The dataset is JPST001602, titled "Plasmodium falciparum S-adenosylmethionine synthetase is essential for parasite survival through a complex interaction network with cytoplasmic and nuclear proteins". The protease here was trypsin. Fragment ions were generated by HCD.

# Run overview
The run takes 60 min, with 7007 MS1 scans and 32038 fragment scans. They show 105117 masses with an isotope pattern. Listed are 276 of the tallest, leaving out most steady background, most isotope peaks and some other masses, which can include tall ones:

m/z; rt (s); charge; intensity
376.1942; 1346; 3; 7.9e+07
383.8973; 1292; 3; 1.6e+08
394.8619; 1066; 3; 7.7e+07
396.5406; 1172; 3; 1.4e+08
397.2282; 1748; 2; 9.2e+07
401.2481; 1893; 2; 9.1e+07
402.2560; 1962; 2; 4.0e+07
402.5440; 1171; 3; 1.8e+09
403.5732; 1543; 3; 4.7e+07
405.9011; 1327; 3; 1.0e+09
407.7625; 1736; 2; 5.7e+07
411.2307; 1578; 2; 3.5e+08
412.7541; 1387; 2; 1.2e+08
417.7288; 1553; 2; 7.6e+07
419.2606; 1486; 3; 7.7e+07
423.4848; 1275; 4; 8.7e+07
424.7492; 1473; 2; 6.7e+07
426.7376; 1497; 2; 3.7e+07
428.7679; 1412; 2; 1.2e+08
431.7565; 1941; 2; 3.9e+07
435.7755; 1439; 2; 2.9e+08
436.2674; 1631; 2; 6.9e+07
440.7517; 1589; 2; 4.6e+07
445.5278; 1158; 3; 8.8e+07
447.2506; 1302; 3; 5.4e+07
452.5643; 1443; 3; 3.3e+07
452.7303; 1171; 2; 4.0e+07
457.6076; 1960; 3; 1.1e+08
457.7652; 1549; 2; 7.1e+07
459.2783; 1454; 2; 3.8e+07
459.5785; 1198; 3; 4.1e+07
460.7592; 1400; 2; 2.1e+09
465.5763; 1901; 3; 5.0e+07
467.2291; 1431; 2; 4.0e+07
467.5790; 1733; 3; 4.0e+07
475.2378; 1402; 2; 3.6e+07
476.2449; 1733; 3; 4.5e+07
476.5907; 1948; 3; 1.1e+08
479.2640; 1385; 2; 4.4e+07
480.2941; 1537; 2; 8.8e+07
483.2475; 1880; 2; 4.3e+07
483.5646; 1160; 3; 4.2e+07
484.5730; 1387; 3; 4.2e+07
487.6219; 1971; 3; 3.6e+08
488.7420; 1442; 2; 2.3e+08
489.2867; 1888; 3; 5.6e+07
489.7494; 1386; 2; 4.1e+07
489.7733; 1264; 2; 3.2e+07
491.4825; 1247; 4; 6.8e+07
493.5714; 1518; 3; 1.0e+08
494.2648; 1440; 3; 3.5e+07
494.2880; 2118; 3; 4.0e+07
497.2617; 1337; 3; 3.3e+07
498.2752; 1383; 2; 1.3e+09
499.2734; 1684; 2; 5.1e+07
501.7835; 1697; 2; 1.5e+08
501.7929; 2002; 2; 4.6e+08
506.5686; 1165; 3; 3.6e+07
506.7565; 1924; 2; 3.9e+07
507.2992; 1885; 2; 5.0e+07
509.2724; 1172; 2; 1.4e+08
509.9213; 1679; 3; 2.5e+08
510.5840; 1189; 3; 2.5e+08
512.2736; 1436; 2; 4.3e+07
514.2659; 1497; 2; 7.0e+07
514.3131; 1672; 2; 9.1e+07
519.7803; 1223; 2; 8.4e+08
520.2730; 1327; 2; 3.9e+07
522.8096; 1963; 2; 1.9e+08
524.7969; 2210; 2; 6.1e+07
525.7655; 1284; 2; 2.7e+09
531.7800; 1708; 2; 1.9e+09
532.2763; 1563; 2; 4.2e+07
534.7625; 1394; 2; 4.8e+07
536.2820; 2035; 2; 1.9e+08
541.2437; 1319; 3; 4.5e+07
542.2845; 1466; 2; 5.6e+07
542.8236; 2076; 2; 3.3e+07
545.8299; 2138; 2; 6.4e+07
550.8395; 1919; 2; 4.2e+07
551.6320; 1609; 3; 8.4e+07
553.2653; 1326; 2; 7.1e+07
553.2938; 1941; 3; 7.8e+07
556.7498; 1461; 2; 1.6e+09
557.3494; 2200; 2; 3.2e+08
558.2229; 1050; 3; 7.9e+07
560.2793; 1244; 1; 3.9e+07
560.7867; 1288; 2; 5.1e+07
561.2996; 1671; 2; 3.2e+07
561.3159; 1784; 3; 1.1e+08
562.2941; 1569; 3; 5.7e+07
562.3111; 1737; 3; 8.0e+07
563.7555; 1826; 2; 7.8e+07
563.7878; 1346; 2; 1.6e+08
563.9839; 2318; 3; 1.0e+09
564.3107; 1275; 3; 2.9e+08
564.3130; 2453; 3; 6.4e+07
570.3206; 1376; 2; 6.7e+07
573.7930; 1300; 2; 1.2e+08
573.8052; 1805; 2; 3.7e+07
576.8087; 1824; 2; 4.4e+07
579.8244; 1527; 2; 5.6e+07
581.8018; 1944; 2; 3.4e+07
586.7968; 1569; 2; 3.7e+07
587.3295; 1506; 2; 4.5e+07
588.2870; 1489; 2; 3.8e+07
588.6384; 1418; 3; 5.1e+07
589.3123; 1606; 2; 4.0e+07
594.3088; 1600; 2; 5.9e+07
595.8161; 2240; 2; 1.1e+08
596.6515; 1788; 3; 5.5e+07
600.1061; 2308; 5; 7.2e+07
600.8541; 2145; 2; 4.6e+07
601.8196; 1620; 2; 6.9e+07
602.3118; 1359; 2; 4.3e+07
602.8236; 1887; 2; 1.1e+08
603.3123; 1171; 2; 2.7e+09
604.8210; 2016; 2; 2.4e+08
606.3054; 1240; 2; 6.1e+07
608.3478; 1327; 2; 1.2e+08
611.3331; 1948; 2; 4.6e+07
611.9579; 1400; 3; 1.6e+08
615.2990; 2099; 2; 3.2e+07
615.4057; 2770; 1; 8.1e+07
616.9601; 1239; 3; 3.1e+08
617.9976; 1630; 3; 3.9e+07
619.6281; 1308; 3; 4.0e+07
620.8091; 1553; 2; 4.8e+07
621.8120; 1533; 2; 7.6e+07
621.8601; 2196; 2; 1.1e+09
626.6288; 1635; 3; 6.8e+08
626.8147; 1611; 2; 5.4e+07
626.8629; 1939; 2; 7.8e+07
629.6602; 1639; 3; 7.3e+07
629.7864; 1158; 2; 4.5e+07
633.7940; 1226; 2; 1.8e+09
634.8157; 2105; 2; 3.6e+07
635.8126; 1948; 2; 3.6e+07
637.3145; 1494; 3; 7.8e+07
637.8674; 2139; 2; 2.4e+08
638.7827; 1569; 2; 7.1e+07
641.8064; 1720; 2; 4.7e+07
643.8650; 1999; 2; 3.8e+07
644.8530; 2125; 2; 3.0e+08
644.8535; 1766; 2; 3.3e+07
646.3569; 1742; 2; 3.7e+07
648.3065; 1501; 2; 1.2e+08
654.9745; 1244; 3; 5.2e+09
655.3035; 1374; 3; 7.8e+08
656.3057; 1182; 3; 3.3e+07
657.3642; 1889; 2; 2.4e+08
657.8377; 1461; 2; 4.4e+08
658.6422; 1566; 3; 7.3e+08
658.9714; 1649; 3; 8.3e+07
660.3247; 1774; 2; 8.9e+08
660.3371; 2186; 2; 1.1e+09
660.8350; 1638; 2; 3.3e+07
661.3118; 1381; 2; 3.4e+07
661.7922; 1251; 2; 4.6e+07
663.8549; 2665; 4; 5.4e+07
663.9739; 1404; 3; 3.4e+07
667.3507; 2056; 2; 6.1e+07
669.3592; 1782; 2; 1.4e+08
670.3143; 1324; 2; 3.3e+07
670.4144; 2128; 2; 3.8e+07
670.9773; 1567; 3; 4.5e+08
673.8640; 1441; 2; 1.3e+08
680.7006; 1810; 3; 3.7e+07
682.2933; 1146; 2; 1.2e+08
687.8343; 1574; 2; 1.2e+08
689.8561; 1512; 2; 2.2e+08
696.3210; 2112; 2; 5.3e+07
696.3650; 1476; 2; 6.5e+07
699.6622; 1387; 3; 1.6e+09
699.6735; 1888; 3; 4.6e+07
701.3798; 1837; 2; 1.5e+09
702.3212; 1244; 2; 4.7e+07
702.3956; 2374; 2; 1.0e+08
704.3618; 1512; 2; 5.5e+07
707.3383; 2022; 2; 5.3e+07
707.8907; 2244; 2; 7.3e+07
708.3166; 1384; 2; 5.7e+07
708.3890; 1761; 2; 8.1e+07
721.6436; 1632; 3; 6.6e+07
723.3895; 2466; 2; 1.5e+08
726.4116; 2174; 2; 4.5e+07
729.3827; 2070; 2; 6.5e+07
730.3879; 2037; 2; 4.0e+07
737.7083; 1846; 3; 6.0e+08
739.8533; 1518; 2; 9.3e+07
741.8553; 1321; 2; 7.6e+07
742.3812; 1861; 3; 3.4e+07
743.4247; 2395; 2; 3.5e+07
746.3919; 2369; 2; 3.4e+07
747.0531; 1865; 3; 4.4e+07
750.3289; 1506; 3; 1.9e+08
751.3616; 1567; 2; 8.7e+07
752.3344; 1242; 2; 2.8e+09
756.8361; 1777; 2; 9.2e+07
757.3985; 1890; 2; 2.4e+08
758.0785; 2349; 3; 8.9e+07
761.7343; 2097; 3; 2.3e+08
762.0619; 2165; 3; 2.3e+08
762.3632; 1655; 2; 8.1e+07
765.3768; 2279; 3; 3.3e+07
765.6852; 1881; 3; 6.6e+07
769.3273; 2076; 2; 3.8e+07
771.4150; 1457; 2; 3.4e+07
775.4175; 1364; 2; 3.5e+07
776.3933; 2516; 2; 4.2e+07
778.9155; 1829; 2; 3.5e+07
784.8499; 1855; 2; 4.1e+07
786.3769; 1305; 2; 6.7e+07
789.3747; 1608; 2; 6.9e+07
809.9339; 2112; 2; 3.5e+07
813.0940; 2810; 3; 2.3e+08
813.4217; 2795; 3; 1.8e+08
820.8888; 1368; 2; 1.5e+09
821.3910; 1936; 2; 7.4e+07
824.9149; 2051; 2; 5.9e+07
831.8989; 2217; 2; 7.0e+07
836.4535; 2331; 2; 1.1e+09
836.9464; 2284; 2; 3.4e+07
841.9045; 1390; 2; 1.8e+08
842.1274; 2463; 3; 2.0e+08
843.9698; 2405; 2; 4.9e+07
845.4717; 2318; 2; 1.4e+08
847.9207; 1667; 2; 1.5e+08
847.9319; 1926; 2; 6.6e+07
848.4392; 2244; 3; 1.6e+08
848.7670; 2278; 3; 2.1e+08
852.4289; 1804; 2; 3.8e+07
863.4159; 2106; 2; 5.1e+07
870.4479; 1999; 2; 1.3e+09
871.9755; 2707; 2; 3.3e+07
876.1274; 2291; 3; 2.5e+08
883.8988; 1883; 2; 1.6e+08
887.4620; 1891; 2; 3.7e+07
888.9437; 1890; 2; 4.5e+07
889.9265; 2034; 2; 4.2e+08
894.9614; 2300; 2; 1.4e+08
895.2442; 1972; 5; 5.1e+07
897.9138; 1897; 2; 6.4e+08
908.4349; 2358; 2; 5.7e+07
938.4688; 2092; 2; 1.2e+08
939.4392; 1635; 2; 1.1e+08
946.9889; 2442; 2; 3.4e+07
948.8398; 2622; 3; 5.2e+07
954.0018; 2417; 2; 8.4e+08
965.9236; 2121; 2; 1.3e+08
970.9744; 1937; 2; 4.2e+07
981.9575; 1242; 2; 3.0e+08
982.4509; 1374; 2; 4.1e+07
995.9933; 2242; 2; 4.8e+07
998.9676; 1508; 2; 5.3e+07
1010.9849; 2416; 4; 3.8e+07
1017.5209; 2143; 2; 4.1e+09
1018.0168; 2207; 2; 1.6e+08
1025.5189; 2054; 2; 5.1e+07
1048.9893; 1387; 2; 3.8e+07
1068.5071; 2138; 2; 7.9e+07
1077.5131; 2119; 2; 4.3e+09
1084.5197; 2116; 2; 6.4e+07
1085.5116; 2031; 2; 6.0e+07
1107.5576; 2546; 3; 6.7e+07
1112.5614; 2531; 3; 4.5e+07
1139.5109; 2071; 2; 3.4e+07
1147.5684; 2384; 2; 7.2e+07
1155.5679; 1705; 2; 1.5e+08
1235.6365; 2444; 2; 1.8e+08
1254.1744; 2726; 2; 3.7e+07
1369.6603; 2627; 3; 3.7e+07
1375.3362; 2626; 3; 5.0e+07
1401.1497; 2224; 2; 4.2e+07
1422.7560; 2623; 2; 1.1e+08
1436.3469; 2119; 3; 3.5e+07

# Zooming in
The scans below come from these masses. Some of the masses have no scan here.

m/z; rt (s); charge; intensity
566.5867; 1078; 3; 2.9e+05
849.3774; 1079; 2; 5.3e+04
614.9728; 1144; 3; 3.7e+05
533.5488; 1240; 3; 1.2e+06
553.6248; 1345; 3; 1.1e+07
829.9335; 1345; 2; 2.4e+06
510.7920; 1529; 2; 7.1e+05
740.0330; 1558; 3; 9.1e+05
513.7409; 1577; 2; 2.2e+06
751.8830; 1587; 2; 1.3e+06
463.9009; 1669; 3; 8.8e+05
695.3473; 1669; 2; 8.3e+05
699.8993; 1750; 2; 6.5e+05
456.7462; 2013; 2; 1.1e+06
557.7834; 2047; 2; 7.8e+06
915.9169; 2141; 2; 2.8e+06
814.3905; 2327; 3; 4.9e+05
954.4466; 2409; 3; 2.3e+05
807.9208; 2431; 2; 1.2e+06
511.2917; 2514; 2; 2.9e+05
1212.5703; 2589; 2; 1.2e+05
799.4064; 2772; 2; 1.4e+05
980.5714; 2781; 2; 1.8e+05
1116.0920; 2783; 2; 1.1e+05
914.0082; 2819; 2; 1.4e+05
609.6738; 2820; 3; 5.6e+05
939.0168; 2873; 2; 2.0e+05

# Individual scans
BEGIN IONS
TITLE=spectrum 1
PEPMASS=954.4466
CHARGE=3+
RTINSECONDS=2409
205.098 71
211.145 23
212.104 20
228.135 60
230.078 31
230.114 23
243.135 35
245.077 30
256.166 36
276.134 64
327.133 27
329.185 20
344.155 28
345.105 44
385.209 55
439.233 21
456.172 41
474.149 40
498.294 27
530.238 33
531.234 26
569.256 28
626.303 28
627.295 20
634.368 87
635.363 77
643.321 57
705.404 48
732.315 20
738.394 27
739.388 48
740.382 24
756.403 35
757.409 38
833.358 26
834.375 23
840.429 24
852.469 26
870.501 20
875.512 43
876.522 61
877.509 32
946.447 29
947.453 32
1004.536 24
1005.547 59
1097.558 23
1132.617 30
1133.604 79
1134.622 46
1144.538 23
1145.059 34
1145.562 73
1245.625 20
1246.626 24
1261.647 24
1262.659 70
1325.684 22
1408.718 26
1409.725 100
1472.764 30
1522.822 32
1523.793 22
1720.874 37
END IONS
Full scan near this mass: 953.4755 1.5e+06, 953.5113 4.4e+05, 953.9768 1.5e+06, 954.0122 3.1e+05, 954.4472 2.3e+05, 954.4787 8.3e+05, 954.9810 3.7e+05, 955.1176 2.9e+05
Interpretation: DNDEVPNDEITFFDINNSINHLTGK
Probability correct: 0.90
Interpreted peaks: 230.08 -> b_2, 345.11 -> b_3, 474.15 -> b_4, 852.47 -> y_8-NH3, 1145.06 -> y_20 2+, 1145.56 -> y_20 2+ isotope, 1325.68 -> y_12, 1472.76 -> y_13, 1720.87 -> y_15
Probably co-isolated: AALELFEQEGLAPYLSR, charge 2, m/z 954.00; its peaks: 256.17 -> b_3, 385.21 -> b_4, 498.29 -> b_5, 1133.60 -> y_10

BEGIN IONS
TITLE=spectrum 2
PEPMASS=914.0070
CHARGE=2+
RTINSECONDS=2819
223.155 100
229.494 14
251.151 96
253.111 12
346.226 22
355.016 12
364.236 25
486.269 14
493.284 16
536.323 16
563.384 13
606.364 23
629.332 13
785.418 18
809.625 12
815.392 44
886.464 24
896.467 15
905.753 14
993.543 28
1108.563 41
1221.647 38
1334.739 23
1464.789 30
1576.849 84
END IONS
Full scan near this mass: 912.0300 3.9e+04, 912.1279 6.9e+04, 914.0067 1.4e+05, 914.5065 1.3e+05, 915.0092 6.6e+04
Interpretation: HIIELIDSLAADVVYR
Probability correct: 0.90
Interpreted peaks: 223.16 -> a_2, 251.15 -> b_2, 346.23 -> b_3-H2O, 364.24 -> b_3, 493.28 -> b_4, 536.32 -> y_4, 606.36 -> b_5, 993.54 -> y_9, 1108.56 -> y_10, 1221.65 -> y_11, 1334.74 -> y_12

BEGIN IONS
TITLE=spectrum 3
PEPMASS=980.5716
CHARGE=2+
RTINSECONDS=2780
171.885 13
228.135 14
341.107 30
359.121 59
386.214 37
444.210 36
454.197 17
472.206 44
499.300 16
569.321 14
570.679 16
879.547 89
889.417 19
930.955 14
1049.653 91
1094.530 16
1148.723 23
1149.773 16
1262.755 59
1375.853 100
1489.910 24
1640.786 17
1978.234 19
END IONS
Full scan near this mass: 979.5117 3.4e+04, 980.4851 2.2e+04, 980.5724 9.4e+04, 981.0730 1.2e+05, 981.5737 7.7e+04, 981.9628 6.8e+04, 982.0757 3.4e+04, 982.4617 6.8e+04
Interpretation: EDNLIINVGIPLGLLPNR
Probability correct: 0.99
Interpreted peaks: 228.14 -> internal-NL, 341.11 -> b_3-H2O, 359.12 -> b_3, 386.21 -> y_3, 444.21 -> a_4, 454.20 -> b_4-H2O, 472.21 -> b_4, 499.30 -> y_4, 879.55 -> y_8, 1049.65 -> y_10, 1148.72 -> y_11, 1262.76 -> y_12, 1375.85 -> y_13

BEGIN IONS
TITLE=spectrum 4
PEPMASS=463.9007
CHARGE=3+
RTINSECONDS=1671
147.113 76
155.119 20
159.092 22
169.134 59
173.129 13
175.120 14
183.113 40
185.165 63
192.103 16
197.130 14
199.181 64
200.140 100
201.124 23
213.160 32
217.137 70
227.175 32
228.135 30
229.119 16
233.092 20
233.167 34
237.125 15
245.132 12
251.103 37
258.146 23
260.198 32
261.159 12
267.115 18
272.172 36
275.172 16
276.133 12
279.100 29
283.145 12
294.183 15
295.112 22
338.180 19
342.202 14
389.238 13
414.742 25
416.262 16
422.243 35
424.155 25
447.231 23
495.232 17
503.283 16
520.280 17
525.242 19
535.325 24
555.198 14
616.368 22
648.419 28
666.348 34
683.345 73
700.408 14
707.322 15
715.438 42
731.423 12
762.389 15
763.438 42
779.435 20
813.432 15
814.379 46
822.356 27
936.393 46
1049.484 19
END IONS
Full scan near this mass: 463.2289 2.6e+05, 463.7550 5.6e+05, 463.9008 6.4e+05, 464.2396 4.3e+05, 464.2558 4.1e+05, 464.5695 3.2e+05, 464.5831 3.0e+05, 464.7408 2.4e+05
Interpretation: NLILNDMEHYK
Probability correct: 0.99
Interpreted peaks: 147.11 -> y_1, 200.14 -> a_2, 228.14 -> b_2, 447.23 -> y_3, 525.24 -> y_8 2+, 666.35 -> b_6-NH3, 707.32 -> y_5, 822.36 -> y_6, 936.39 -> y_7, 1049.48 -> y_8

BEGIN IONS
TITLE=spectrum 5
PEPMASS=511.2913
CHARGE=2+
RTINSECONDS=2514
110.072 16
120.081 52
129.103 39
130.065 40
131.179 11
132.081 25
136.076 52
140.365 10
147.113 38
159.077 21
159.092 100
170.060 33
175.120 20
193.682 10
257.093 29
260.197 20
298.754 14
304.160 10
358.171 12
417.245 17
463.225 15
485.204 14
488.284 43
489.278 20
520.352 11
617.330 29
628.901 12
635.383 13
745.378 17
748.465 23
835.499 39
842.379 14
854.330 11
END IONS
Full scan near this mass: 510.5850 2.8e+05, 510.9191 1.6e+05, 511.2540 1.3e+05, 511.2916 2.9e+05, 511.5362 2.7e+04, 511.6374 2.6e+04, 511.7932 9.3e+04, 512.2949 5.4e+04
Interpretation: WSLDFLIK
Probability correct: 0.99
Interpreted peaks: 120.08 -> Imm-F, 129.10 -> y_1-H2O, 147.11 -> y_1, 159.09 -> Imm-W, 260.20 -> y_2, 463.23 -> internal-SLDF, 520.35 -> y_4, 635.38 -> y_5, 748.47 -> y_6, 835.50 -> y_7

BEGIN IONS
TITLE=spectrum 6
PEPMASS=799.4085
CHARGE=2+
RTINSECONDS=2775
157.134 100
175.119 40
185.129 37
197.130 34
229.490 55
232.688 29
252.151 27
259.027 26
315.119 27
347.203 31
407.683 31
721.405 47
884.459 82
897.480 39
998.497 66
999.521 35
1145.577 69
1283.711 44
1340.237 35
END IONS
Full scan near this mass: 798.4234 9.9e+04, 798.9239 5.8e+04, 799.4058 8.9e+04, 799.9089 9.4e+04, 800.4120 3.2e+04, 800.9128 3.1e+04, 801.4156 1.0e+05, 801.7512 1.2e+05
Interpretation: (-17.03)-QIDLFNYNFITAR
Probability correct: 0.99
Interpreted peaks: 175.12 -> y_1, 197.13 -> a_2, 347.20 -> y_3, 721.41 -> y_6, 884.46 -> y_7, 998.50 -> y_8, 1145.58 -> y_9

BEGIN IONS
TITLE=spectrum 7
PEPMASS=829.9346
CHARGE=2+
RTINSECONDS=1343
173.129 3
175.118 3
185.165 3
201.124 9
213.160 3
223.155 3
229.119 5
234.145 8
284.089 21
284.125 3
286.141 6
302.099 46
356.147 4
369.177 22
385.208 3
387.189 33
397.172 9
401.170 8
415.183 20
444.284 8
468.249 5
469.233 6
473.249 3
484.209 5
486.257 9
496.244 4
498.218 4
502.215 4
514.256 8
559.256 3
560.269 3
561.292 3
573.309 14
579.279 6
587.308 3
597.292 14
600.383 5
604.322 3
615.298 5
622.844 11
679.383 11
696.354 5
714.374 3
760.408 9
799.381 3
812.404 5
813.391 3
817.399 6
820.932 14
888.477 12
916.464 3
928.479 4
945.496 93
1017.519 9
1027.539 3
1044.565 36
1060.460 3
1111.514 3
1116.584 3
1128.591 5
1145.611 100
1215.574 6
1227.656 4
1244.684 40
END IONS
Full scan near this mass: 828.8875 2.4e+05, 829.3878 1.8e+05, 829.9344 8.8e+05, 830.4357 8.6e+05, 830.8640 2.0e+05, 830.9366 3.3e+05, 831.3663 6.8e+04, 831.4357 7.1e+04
Interpretation: EGDIVTVGQC(+57.02)RPLSK
Probability correct: 0.99
Interpreted peaks: 173.13 -> internal-VT-CO, 185.17 -> internal-IV-CO, 201.12 -> internal-VT, 213.16 -> internal-IV, 229.12 -> internal-DI, 234.15 -> y_2, 284.09 -> b_3-H2O, 286.14 -> internal-GDI, 302.10 -> b_3, 385.21 -> internal-GDIV, 387.19 -> a_4, 397.17 -> b_4-H2O, 415.18 -> b_4, 444.28 -> y_4, 473.25 -> y_8 2+, 486.26 -> a_5, 496.24 -> b_5-H2O, 514.26 -> b_5, 573.31 -> y_10 2+, 587.31 -> a_6, 597.29 -> b_6-H2O, 600.38 -> y_5, 615.30 -> b_6, 622.84 -> y_11 2+, 679.38 -> y_12 2+, 696.35 -> b_7-H2O, 714.37 -> b_7, 760.41 -> y_6, 820.93 -> parent-H2O 2+, 888.48 -> y_7, 928.48 -> y_8-NH3, 945.50 -> y_8, 1027.54 -> y_9-NH3, 1044.57 -> y_9, 1128.59 -> y_10-NH3, 1145.61 -> y_10, 1215.57 -> b_11, 1227.66 -> y_11-NH3, 1244.68 -> y_11

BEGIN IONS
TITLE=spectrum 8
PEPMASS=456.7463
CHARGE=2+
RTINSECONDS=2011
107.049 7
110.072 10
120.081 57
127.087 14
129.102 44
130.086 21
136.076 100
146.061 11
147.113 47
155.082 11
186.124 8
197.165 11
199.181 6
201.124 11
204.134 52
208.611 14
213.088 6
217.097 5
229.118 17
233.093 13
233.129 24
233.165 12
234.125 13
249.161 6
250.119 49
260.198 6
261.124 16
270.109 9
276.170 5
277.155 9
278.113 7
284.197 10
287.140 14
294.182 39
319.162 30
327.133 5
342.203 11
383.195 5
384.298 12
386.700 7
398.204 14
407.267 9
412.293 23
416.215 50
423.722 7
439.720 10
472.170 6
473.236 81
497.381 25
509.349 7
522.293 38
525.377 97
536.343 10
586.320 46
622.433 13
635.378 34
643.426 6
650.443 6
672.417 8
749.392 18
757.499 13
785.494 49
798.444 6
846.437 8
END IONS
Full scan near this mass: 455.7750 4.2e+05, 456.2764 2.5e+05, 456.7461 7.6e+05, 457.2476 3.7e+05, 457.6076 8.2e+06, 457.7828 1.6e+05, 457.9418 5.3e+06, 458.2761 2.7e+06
Interpretation: NYLDIFK
Probability correct: 0.99
Interpreted peaks: 120.08 -> Imm-F, 129.10 -> y_1-H2O, 130.09 -> y_1-NH3, 136.08 -> Imm-Y, 147.11 -> y_1, 250.12 -> a_2, 276.17 -> y_2-H2O, 277.16 -> y_2-NH3, 278.11 -> b_2, 294.18 -> y_2, 342.20 -> internal-LDI, 407.27 -> y_3, 522.29 -> y_4, 635.38 -> y_5, 798.44 -> y_6
Probably co-isolated: KLGILPYLGPDGK, charge 3, m/z 457.61; its peaks: 204.13 -> y_2, 319.16 -> y_3, 412.29 -> b_4, 416.22 -> y_4, 473.24 -> y_5, 525.38 -> b_5, 586.32 -> y_6, 622.43 -> b_6, 785.49 -> b_7, 846.44 -> y_8

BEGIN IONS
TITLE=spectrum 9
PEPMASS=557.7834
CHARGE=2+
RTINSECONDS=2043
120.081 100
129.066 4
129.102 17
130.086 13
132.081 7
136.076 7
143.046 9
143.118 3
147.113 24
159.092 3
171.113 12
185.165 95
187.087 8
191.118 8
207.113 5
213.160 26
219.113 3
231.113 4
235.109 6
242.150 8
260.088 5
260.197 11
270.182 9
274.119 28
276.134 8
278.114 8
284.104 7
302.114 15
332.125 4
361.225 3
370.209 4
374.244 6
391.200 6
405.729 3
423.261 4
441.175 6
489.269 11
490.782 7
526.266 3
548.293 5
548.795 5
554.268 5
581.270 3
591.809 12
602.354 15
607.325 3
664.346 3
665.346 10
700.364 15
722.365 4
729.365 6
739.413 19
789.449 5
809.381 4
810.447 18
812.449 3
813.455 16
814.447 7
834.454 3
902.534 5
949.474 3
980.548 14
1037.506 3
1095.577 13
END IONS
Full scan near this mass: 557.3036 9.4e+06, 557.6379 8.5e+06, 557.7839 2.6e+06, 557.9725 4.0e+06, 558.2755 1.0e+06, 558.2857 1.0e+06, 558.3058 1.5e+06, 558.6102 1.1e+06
Interpretation: DWIYNYIK
Probability correct: 0.99
Interpreted peaks: 129.10 -> y_1-H2O, 130.09 -> y_1-NH3, 136.08 -> Imm-Y, 147.11 -> y_1, 159.09 -> Imm-W, 260.20 -> y_2, 274.12 -> a_2, 284.10 -> b_2-H2O, 302.11 -> b_2, 423.26 -> y_3, 700.36 -> y_5, 813.46 -> y_6

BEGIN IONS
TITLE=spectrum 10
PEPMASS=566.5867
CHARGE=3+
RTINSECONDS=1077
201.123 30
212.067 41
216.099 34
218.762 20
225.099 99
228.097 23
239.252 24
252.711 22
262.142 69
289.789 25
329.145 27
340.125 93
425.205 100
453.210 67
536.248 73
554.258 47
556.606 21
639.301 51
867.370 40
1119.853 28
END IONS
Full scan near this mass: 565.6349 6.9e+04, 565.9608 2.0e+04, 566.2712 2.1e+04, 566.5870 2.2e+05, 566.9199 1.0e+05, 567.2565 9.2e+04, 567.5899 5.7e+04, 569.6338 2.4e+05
Interpretation: SHDITYNNNDVYDK
Probability correct: 0.99
Interpreted peaks: 225.10 -> b_2, 262.14 -> y_2, 329.15 -> internal-NDV, 340.13 -> b_3, 425.21 -> y_3, 453.21 -> b_4, 536.25 -> b_5-H2O, 554.26 -> b_5, 639.30 -> y_5

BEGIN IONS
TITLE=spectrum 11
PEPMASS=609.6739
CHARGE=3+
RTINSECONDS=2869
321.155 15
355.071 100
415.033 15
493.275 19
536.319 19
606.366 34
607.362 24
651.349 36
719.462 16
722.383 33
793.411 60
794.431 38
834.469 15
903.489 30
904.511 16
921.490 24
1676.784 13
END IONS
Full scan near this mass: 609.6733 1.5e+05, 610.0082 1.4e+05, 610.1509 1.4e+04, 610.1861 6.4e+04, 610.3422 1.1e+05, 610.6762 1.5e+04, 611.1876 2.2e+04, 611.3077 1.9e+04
The same neutral mass as scan 2, at another charge. Shared peaks include scan 2's b_4, b_5 and y_4.
Interpretation: HIIELIDSLAADVVYR
Probability correct: 0.99
Interpreted peaks: 321.16 -> y_2-NH3, 493.28 -> b_4, 536.32 -> y_4, 606.37 -> b_5, 651.35 -> y_5, 722.38 -> y_6, 793.41 -> y_7, 834.47 -> b_7, 903.49 -> b_8-H2O, 921.49 -> b_8

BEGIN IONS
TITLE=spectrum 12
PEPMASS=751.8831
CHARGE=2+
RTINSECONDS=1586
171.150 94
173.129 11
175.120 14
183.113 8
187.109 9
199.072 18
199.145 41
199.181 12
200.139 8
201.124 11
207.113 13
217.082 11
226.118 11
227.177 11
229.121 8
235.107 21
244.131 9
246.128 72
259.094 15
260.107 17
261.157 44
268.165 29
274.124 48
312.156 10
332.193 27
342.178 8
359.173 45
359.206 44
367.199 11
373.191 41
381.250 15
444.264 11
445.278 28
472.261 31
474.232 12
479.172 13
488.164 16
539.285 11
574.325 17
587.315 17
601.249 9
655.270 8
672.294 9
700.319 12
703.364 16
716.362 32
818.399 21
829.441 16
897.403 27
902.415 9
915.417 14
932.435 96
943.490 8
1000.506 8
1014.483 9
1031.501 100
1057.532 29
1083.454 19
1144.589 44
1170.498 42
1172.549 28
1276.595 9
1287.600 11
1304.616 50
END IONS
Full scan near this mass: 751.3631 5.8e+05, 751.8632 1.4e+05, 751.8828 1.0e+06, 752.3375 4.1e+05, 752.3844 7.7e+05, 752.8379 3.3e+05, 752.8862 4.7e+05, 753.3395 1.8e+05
Interpretation: VVC(+57.02)LVNDEELANK
Probability correct: 0.99
Interpreted peaks: 171.15 -> a_2, 199.15 -> b_2, 244.13 -> y_2-NH3, 246.13 -> internal-C(+57.02)L-CO, 259.09 -> internal-EE, 260.11 -> internal-VC(+57.02), 261.16 -> y_2, 274.12 -> internal-C(+57.02)L, 332.19 -> y_3, 359.17 -> b_3, 373.19 -> internal-VC(+57.02)L, 444.26 -> a_4, 445.28 -> y_4, 472.26 -> b_4, 488.16 -> internal-NDEE, 574.33 -> y_5, 703.36 -> y_6, 818.40 -> y_7, 915.42 -> y_8-NH3, 932.44 -> y_8, 1014.48 -> y_9-NH3, 1031.50 -> y_9, 1144.59 -> y_10, 1287.60 -> y_11-NH3, 1304.62 -> y_11

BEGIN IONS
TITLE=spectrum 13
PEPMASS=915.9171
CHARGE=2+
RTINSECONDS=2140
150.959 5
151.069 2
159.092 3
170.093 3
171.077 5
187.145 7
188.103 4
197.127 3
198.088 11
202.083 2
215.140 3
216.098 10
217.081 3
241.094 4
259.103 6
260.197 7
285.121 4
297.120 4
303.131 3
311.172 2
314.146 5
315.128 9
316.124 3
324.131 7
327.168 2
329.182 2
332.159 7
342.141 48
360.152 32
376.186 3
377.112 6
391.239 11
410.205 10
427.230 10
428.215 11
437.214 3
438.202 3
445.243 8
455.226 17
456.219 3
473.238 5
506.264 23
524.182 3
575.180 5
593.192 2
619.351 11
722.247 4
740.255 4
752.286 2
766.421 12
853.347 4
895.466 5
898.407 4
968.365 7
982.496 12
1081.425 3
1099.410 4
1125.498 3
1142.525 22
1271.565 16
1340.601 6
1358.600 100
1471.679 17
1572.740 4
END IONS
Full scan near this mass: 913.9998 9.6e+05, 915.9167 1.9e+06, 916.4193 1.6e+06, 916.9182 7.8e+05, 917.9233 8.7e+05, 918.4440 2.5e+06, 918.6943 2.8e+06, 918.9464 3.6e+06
Interpretation: GSNTISEC(+57.02)SEFIDMLK
Probability correct: 0.99
Interpreted peaks: 187.15 -> internal-TI-CO, 188.10 -> internal-NT-CO, 197.13 -> internal-TI-H2O, 198.09 -> internal-NT-H2O, 202.08 -> internal-SN, 215.14 -> internal-TI, 216.10 -> internal-NT, 217.08 -> internal-SE, 241.09 -> b_3-H2O, 259.10 -> b_3, 260.20 -> y_2, 285.12 -> internal-SNT-H2O, 303.13 -> internal-SNT, 311.17 -> internal-NTI-H2O, 329.18 -> internal-NTI, 332.16 -> a_4, 342.14 -> b_4-H2O, 360.15 -> b_4, 376.19 -> internal-FID, 377.11 -> internal-SEC(+57.02), 391.24 -> y_3, 445.24 -> a_5, 455.23 -> b_5-H2O, 473.24 -> b_5, 506.26 -> y_4, 524.18 -> internal-C(+57.02)SEF, 619.35 -> y_5, 766.42 -> y_6, 895.47 -> y_7, 982.50 -> y_8, 1125.50 -> y_9-NH3, 1142.53 -> y_9, 1271.57 -> y_10, 1340.60 -> y_11-H2O, 1358.60 -> y_11, 1471.68 -> y_12, 1572.74 -> y_13

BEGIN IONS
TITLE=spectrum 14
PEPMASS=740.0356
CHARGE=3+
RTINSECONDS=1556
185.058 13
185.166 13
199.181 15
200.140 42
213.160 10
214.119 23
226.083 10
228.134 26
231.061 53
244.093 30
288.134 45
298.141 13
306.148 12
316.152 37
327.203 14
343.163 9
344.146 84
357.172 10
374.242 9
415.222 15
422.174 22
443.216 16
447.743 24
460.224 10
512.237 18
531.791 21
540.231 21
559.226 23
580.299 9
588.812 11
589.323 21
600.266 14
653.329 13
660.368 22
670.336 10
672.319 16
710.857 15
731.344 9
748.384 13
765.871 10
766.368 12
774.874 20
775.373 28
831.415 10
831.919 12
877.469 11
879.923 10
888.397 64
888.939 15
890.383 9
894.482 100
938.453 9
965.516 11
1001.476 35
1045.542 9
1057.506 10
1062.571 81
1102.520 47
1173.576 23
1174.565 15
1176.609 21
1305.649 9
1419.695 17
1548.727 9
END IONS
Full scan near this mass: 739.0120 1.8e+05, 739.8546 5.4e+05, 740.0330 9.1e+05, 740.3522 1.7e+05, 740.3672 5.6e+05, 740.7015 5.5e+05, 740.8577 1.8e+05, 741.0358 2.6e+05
Interpretation: not identified

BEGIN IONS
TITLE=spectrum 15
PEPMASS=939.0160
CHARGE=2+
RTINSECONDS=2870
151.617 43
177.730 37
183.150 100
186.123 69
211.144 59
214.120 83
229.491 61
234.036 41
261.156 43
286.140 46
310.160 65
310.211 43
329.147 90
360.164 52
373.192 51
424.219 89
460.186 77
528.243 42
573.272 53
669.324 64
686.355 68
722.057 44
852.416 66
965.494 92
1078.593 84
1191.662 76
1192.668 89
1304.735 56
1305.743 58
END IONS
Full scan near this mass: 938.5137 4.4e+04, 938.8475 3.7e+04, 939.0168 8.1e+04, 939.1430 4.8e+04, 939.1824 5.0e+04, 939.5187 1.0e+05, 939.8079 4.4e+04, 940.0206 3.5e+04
Interpretation: NVDMLLLLLSNNIYNK
Probability correct: 0.99
Interpreted peaks: 186.12 -> a_2, 214.12 -> b_2, 261.16 -> y_2, 329.15 -> b_3, 424.22 -> y_3, 460.19 -> b_4, 573.27 -> b_5, 669.32 -> b_6-NH3, 686.36 -> b_6, 852.42 -> y_7, 965.49 -> y_8, 1078.59 -> y_9, 1191.66 -> y_10, 1192.67 -> y_10 isotope, 1304.74 -> y_11, 1305.74 -> y_11 isotope

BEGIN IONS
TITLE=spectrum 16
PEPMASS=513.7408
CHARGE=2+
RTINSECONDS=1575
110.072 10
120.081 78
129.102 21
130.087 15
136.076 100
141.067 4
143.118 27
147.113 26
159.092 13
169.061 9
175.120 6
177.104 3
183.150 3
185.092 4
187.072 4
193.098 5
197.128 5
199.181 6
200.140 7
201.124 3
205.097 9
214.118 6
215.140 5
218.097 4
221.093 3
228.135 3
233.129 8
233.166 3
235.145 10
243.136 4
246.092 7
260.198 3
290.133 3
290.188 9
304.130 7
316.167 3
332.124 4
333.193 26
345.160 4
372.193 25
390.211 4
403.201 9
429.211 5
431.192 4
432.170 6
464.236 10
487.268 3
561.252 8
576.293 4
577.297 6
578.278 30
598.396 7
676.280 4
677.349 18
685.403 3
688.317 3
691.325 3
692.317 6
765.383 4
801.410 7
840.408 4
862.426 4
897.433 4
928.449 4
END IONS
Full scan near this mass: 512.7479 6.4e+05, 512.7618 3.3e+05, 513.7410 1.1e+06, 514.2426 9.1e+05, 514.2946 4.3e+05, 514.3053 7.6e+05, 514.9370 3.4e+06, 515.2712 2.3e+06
Interpretation: EGYVNMWK
Probability correct: 0.99
Interpreted peaks: 129.10 -> y_1-H2O, 130.09 -> y_1-NH3, 136.08 -> Imm-Y, 147.11 -> y_1, 159.09 -> Imm-W, 169.06 -> b_2-H2O, 187.07 -> b_2, 193.10 -> internal-GY-CO, 214.12 -> internal-VN, 218.10 -> internal-NM-CO, 221.09 -> internal-GY, 246.09 -> internal-NM, 316.17 -> y_2-NH3, 332.12 -> b_3-H2O, 333.19 -> y_2, 345.16 -> internal-VNM, 431.19 -> b_4-H2O, 432.17 -> internal-NMW, 464.24 -> y_3, 561.25 -> y_4-NH3, 578.28 -> y_4, 676.28 -> b_6-H2O, 677.35 -> y_5, 840.41 -> y_6, 897.43 -> y_7

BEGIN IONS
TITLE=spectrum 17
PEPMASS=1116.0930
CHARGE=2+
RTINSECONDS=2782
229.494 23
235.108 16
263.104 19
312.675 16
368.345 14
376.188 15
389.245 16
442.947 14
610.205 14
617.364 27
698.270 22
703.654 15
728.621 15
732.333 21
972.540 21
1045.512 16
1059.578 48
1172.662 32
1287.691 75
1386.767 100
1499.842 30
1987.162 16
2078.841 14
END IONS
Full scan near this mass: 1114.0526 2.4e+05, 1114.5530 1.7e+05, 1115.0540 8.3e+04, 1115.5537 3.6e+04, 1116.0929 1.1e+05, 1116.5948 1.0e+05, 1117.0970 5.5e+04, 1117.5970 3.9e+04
Interpretation: DFLNNQIVDLSNQIDLLTR
Probability correct: 0.99
Interpreted peaks: 235.11 -> a_2, 263.10 -> b_2, 376.19 -> b_3, 389.25 -> y_3, 617.36 -> y_5, 732.33 -> b_6, 972.54 -> y_8, 1059.58 -> y_9, 1172.66 -> y_10, 1287.69 -> y_11, 1386.77 -> y_12, 1499.84 -> y_13

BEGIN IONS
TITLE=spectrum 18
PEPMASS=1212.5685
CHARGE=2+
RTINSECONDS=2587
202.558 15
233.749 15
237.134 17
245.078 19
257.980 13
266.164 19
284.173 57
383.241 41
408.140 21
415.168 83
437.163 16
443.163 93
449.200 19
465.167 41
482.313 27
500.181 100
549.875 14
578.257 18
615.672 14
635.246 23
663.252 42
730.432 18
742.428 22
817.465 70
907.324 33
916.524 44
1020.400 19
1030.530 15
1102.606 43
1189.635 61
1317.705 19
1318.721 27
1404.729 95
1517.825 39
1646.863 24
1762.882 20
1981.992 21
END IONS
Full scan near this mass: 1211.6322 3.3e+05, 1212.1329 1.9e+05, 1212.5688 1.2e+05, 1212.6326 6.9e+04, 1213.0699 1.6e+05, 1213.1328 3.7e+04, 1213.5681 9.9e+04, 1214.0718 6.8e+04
Interpretation: C(+39.99)EGIGYDELSQSWVSTFVVHK
Probability correct: 0.70
Alternatives: none of these (prob. 0.30)
Interpreted peaks: 237.13 -> internal-VH, 245.08 -> internal-DE, 266.16 -> y_2-H2O, 284.17 -> y_2, 383.24 -> y_3, 408.14 -> internal-YDE, 415.17 -> a_4, 443.16 -> b_4, 465.17 -> internal-GYDE, 482.31 -> y_4, 500.18 -> b_5, 663.25 -> b_6, 730.43 -> y_6, 817.47 -> y_7, 907.32 -> b_8, 916.52 -> y_8, 1020.40 -> b_9, 1102.61 -> y_9, 1189.64 -> y_10, 1317.71 -> y_11, 1404.73 -> y_12, 1517.83 -> y_13, 1646.86 -> y_14, 1981.99 -> y_17

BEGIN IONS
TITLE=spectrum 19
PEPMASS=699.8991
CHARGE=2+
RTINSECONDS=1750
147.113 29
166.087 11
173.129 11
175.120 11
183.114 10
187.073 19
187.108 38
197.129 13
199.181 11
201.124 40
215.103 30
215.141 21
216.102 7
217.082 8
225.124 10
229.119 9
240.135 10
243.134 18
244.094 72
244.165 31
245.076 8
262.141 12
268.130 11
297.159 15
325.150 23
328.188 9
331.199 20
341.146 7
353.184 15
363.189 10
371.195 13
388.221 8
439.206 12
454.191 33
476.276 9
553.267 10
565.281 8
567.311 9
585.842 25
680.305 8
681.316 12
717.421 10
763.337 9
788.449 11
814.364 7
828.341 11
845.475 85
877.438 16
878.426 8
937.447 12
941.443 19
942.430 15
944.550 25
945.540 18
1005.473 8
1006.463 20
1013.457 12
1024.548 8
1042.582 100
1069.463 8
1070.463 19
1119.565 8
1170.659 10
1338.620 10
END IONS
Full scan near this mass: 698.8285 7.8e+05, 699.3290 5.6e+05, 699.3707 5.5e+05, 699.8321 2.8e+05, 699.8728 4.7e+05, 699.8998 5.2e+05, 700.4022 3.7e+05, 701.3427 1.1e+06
Interpretation: DIKPENILLTDK
Probability correct: 0.99
Interpreted peaks: 147.11 -> y_1, 201.12 -> a_2, 229.12 -> b_2, 262.14 -> y_2, 341.15 -> internal-PEN, 363.19 -> y_3, 476.28 -> y_4, 585.84 -> y_10 2+, 1042.58 -> y_9

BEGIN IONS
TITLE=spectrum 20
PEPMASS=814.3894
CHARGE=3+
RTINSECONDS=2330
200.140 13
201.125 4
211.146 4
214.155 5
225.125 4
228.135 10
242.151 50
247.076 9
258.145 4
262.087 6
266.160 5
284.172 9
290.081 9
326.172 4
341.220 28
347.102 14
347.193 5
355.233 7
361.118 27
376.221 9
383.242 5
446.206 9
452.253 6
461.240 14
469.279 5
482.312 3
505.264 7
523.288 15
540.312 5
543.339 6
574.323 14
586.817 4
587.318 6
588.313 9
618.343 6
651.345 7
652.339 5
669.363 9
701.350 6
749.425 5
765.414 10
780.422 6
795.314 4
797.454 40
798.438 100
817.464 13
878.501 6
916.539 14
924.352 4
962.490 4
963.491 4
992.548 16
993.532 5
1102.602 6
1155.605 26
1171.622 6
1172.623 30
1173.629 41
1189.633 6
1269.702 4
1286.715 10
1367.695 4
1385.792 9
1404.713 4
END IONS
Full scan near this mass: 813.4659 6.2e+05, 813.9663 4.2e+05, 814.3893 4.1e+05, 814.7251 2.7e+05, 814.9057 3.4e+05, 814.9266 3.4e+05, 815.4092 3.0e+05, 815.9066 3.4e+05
Interpretation: C(+57.02)EGIGYDELSQSWVSTFVVHK
Probability correct: 0.99
Interpreted peaks: 262.09 -> a_2, 266.16 -> y_2-H2O, 284.17 -> y_2, 290.08 -> b_2, 347.10 -> b_3, 383.24 -> y_3, 482.31 -> y_4, 586.82 -> y_10-NH3 2+, 817.46 -> y_7, 916.54 -> y_8, 924.35 -> b_8, 1102.60 -> y_9, 1171.62 -> y_10-H2O, 1172.62 -> y_10-NH3, 1173.63 -> y_10-NH3 isotope, 1189.63 -> y_10, 1404.71 -> y_12

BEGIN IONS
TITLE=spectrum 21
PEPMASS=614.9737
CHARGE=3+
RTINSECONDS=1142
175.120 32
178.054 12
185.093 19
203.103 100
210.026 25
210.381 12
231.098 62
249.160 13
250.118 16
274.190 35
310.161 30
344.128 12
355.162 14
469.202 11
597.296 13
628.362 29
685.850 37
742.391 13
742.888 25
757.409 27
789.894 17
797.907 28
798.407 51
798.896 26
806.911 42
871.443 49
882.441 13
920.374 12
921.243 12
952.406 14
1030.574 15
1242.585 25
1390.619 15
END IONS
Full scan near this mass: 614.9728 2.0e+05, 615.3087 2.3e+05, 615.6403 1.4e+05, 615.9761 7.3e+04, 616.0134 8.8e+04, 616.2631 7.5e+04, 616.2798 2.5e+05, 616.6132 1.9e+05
Interpretation: TEELKDQQNEK(+226.08)VR
Probability correct: 0.90
Interpreted peaks: 175.12 -> y_1, 203.10 -> a_2, 231.10 -> b_2, 274.19 -> y_2, 628.36 -> y_3, 685.85 -> y_9 2+, 742.39 -> y_10 2+, 757.41 -> y_4, 797.91 -> y_11-H2O 2+, 798.41 -> y_11-NH3 2+, 806.91 -> y_11 2+, 871.44 -> y_5, 1242.59 -> y_8

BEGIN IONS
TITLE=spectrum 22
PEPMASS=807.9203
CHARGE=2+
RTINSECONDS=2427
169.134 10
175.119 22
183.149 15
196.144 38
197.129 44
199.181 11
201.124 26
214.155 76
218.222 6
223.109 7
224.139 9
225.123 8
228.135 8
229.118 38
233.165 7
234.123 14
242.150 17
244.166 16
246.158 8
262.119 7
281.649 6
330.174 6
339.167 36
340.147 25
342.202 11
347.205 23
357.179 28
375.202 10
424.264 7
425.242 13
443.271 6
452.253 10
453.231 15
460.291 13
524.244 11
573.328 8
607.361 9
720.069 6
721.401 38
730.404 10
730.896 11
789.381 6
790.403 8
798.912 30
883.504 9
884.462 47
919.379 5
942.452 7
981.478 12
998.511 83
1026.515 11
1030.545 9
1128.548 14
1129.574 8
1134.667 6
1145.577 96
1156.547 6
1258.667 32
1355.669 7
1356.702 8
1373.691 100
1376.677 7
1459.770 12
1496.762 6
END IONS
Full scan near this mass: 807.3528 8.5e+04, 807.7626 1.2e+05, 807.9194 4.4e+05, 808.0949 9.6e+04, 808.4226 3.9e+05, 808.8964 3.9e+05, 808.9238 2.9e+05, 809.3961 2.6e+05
Compared with scan 6, this peptide measures about 17.02 Da heavier. Shared peaks include that scan's y_1, y_3, y_6, y_7, y_8 and y_9.
Interpretation: QIDLFNYNFITAR
Probability correct: 0.99
Interpreted peaks: 175.12 -> y_1, 201.12 -> internal-ID-CO, 214.16 -> a_2, 224.14 -> b_2-H2O, 225.12 -> b_2-NH3, 229.12 -> internal-ID, 234.12 -> internal-FN-CO, 242.15 -> b_2, 246.16 -> y_2, 262.12 -> internal-FN, 330.17 -> y_3-NH3, 339.17 -> b_3-H2O, 340.15 -> b_3-NH3, 342.20 -> internal-IDL, 347.21 -> y_3, 357.18 -> b_3, 375.20 -> internal-LFN, 452.25 -> b_4-H2O, 453.23 -> b_4-NH3, 460.29 -> y_4, 607.36 -> y_5, 721.40 -> y_6, 798.91 -> parent-H2O 2+, 884.46 -> y_7, 981.48 -> y_8-NH3, 998.51 -> y_8, 1128.55 -> y_9-NH3, 1145.58 -> y_9, 1258.67 -> y_10, 1355.67 -> y_11-H2O, 1373.69 -> y_11

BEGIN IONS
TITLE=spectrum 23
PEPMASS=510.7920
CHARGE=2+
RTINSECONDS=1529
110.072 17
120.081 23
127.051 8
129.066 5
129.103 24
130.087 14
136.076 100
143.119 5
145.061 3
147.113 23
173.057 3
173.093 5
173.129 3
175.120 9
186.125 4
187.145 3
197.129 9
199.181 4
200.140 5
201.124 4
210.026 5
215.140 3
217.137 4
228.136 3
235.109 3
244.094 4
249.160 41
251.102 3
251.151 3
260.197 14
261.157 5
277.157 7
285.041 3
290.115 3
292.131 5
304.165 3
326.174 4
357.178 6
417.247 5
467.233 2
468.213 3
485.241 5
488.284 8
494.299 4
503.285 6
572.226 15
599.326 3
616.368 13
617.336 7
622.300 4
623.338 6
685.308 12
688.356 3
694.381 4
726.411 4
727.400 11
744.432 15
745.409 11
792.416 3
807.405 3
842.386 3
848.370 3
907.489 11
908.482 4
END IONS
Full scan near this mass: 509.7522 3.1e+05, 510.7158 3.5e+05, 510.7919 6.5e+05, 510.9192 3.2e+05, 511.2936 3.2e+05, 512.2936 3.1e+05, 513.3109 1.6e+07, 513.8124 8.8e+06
Interpretation: LYQLNEIK
Probability correct: 0.99
Interpreted peaks: 129.10 -> y_1-H2O, 130.09 -> y_1-NH3, 136.08 -> Imm-Y, 147.11 -> y_1, 200.14 -> internal-LN-CO, 228.14 -> internal-LN, 244.09 -> internal-NE, 249.16 -> a_2, 260.20 -> y_2, 277.16 -> b_2, 292.13 -> internal-YQ, 357.18 -> internal-LNE, 503.29 -> y_4, 616.37 -> y_5, 726.41 -> y_6-H2O, 727.40 -> y_6-NH3, 744.43 -> y_6, 907.49 -> y_7

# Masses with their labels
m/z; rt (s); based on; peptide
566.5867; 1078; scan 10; SHDITYNNNDVYDK
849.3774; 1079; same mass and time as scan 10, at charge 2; SHDITYNNNDVYDK
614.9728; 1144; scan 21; TEELKDQQNEK(+226.08)VR
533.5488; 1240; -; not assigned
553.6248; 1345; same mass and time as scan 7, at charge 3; EGDIVTVGQC(+57.02)RPLSK
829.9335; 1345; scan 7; EGDIVTVGQC(+57.02)RPLSK
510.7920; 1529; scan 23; LYQLNEIK
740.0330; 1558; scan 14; not assigned
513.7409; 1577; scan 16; EGYVNMWK
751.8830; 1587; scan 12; VVC(+57.02)LVNDEELANK
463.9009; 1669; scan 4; NLILNDMEHYK
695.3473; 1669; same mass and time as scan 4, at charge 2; NLILNDMEHYK
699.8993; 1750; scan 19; DIKPENILLTDK
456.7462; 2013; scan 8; NYLDIFK
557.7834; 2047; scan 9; DWIYNYIK
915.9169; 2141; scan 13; GSNTISEC(+57.02)SEFIDMLK
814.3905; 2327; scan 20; C(+57.02)EGIGYDELSQSWVSTFVVHK
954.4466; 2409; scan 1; DNDEVPNDEITFFDINNSINHLTGK
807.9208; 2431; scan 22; QIDLFNYNFITAR
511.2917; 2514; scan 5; WSLDFLIK
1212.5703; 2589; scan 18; C(+39.99)EGIGYDELSQSWVSTFVVHK (uncertain)
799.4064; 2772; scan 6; (-17.03)-QIDLFNYNFITAR
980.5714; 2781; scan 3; EDNLIINVGIPLGLLPNR
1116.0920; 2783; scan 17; DFLNNQIVDLSNQIDLLTR
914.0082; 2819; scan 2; HIIELIDSLAADVVYR
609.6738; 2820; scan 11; HIIELIDSLAADVVYR
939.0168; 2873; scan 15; NVDMLLLLLSNNIYNK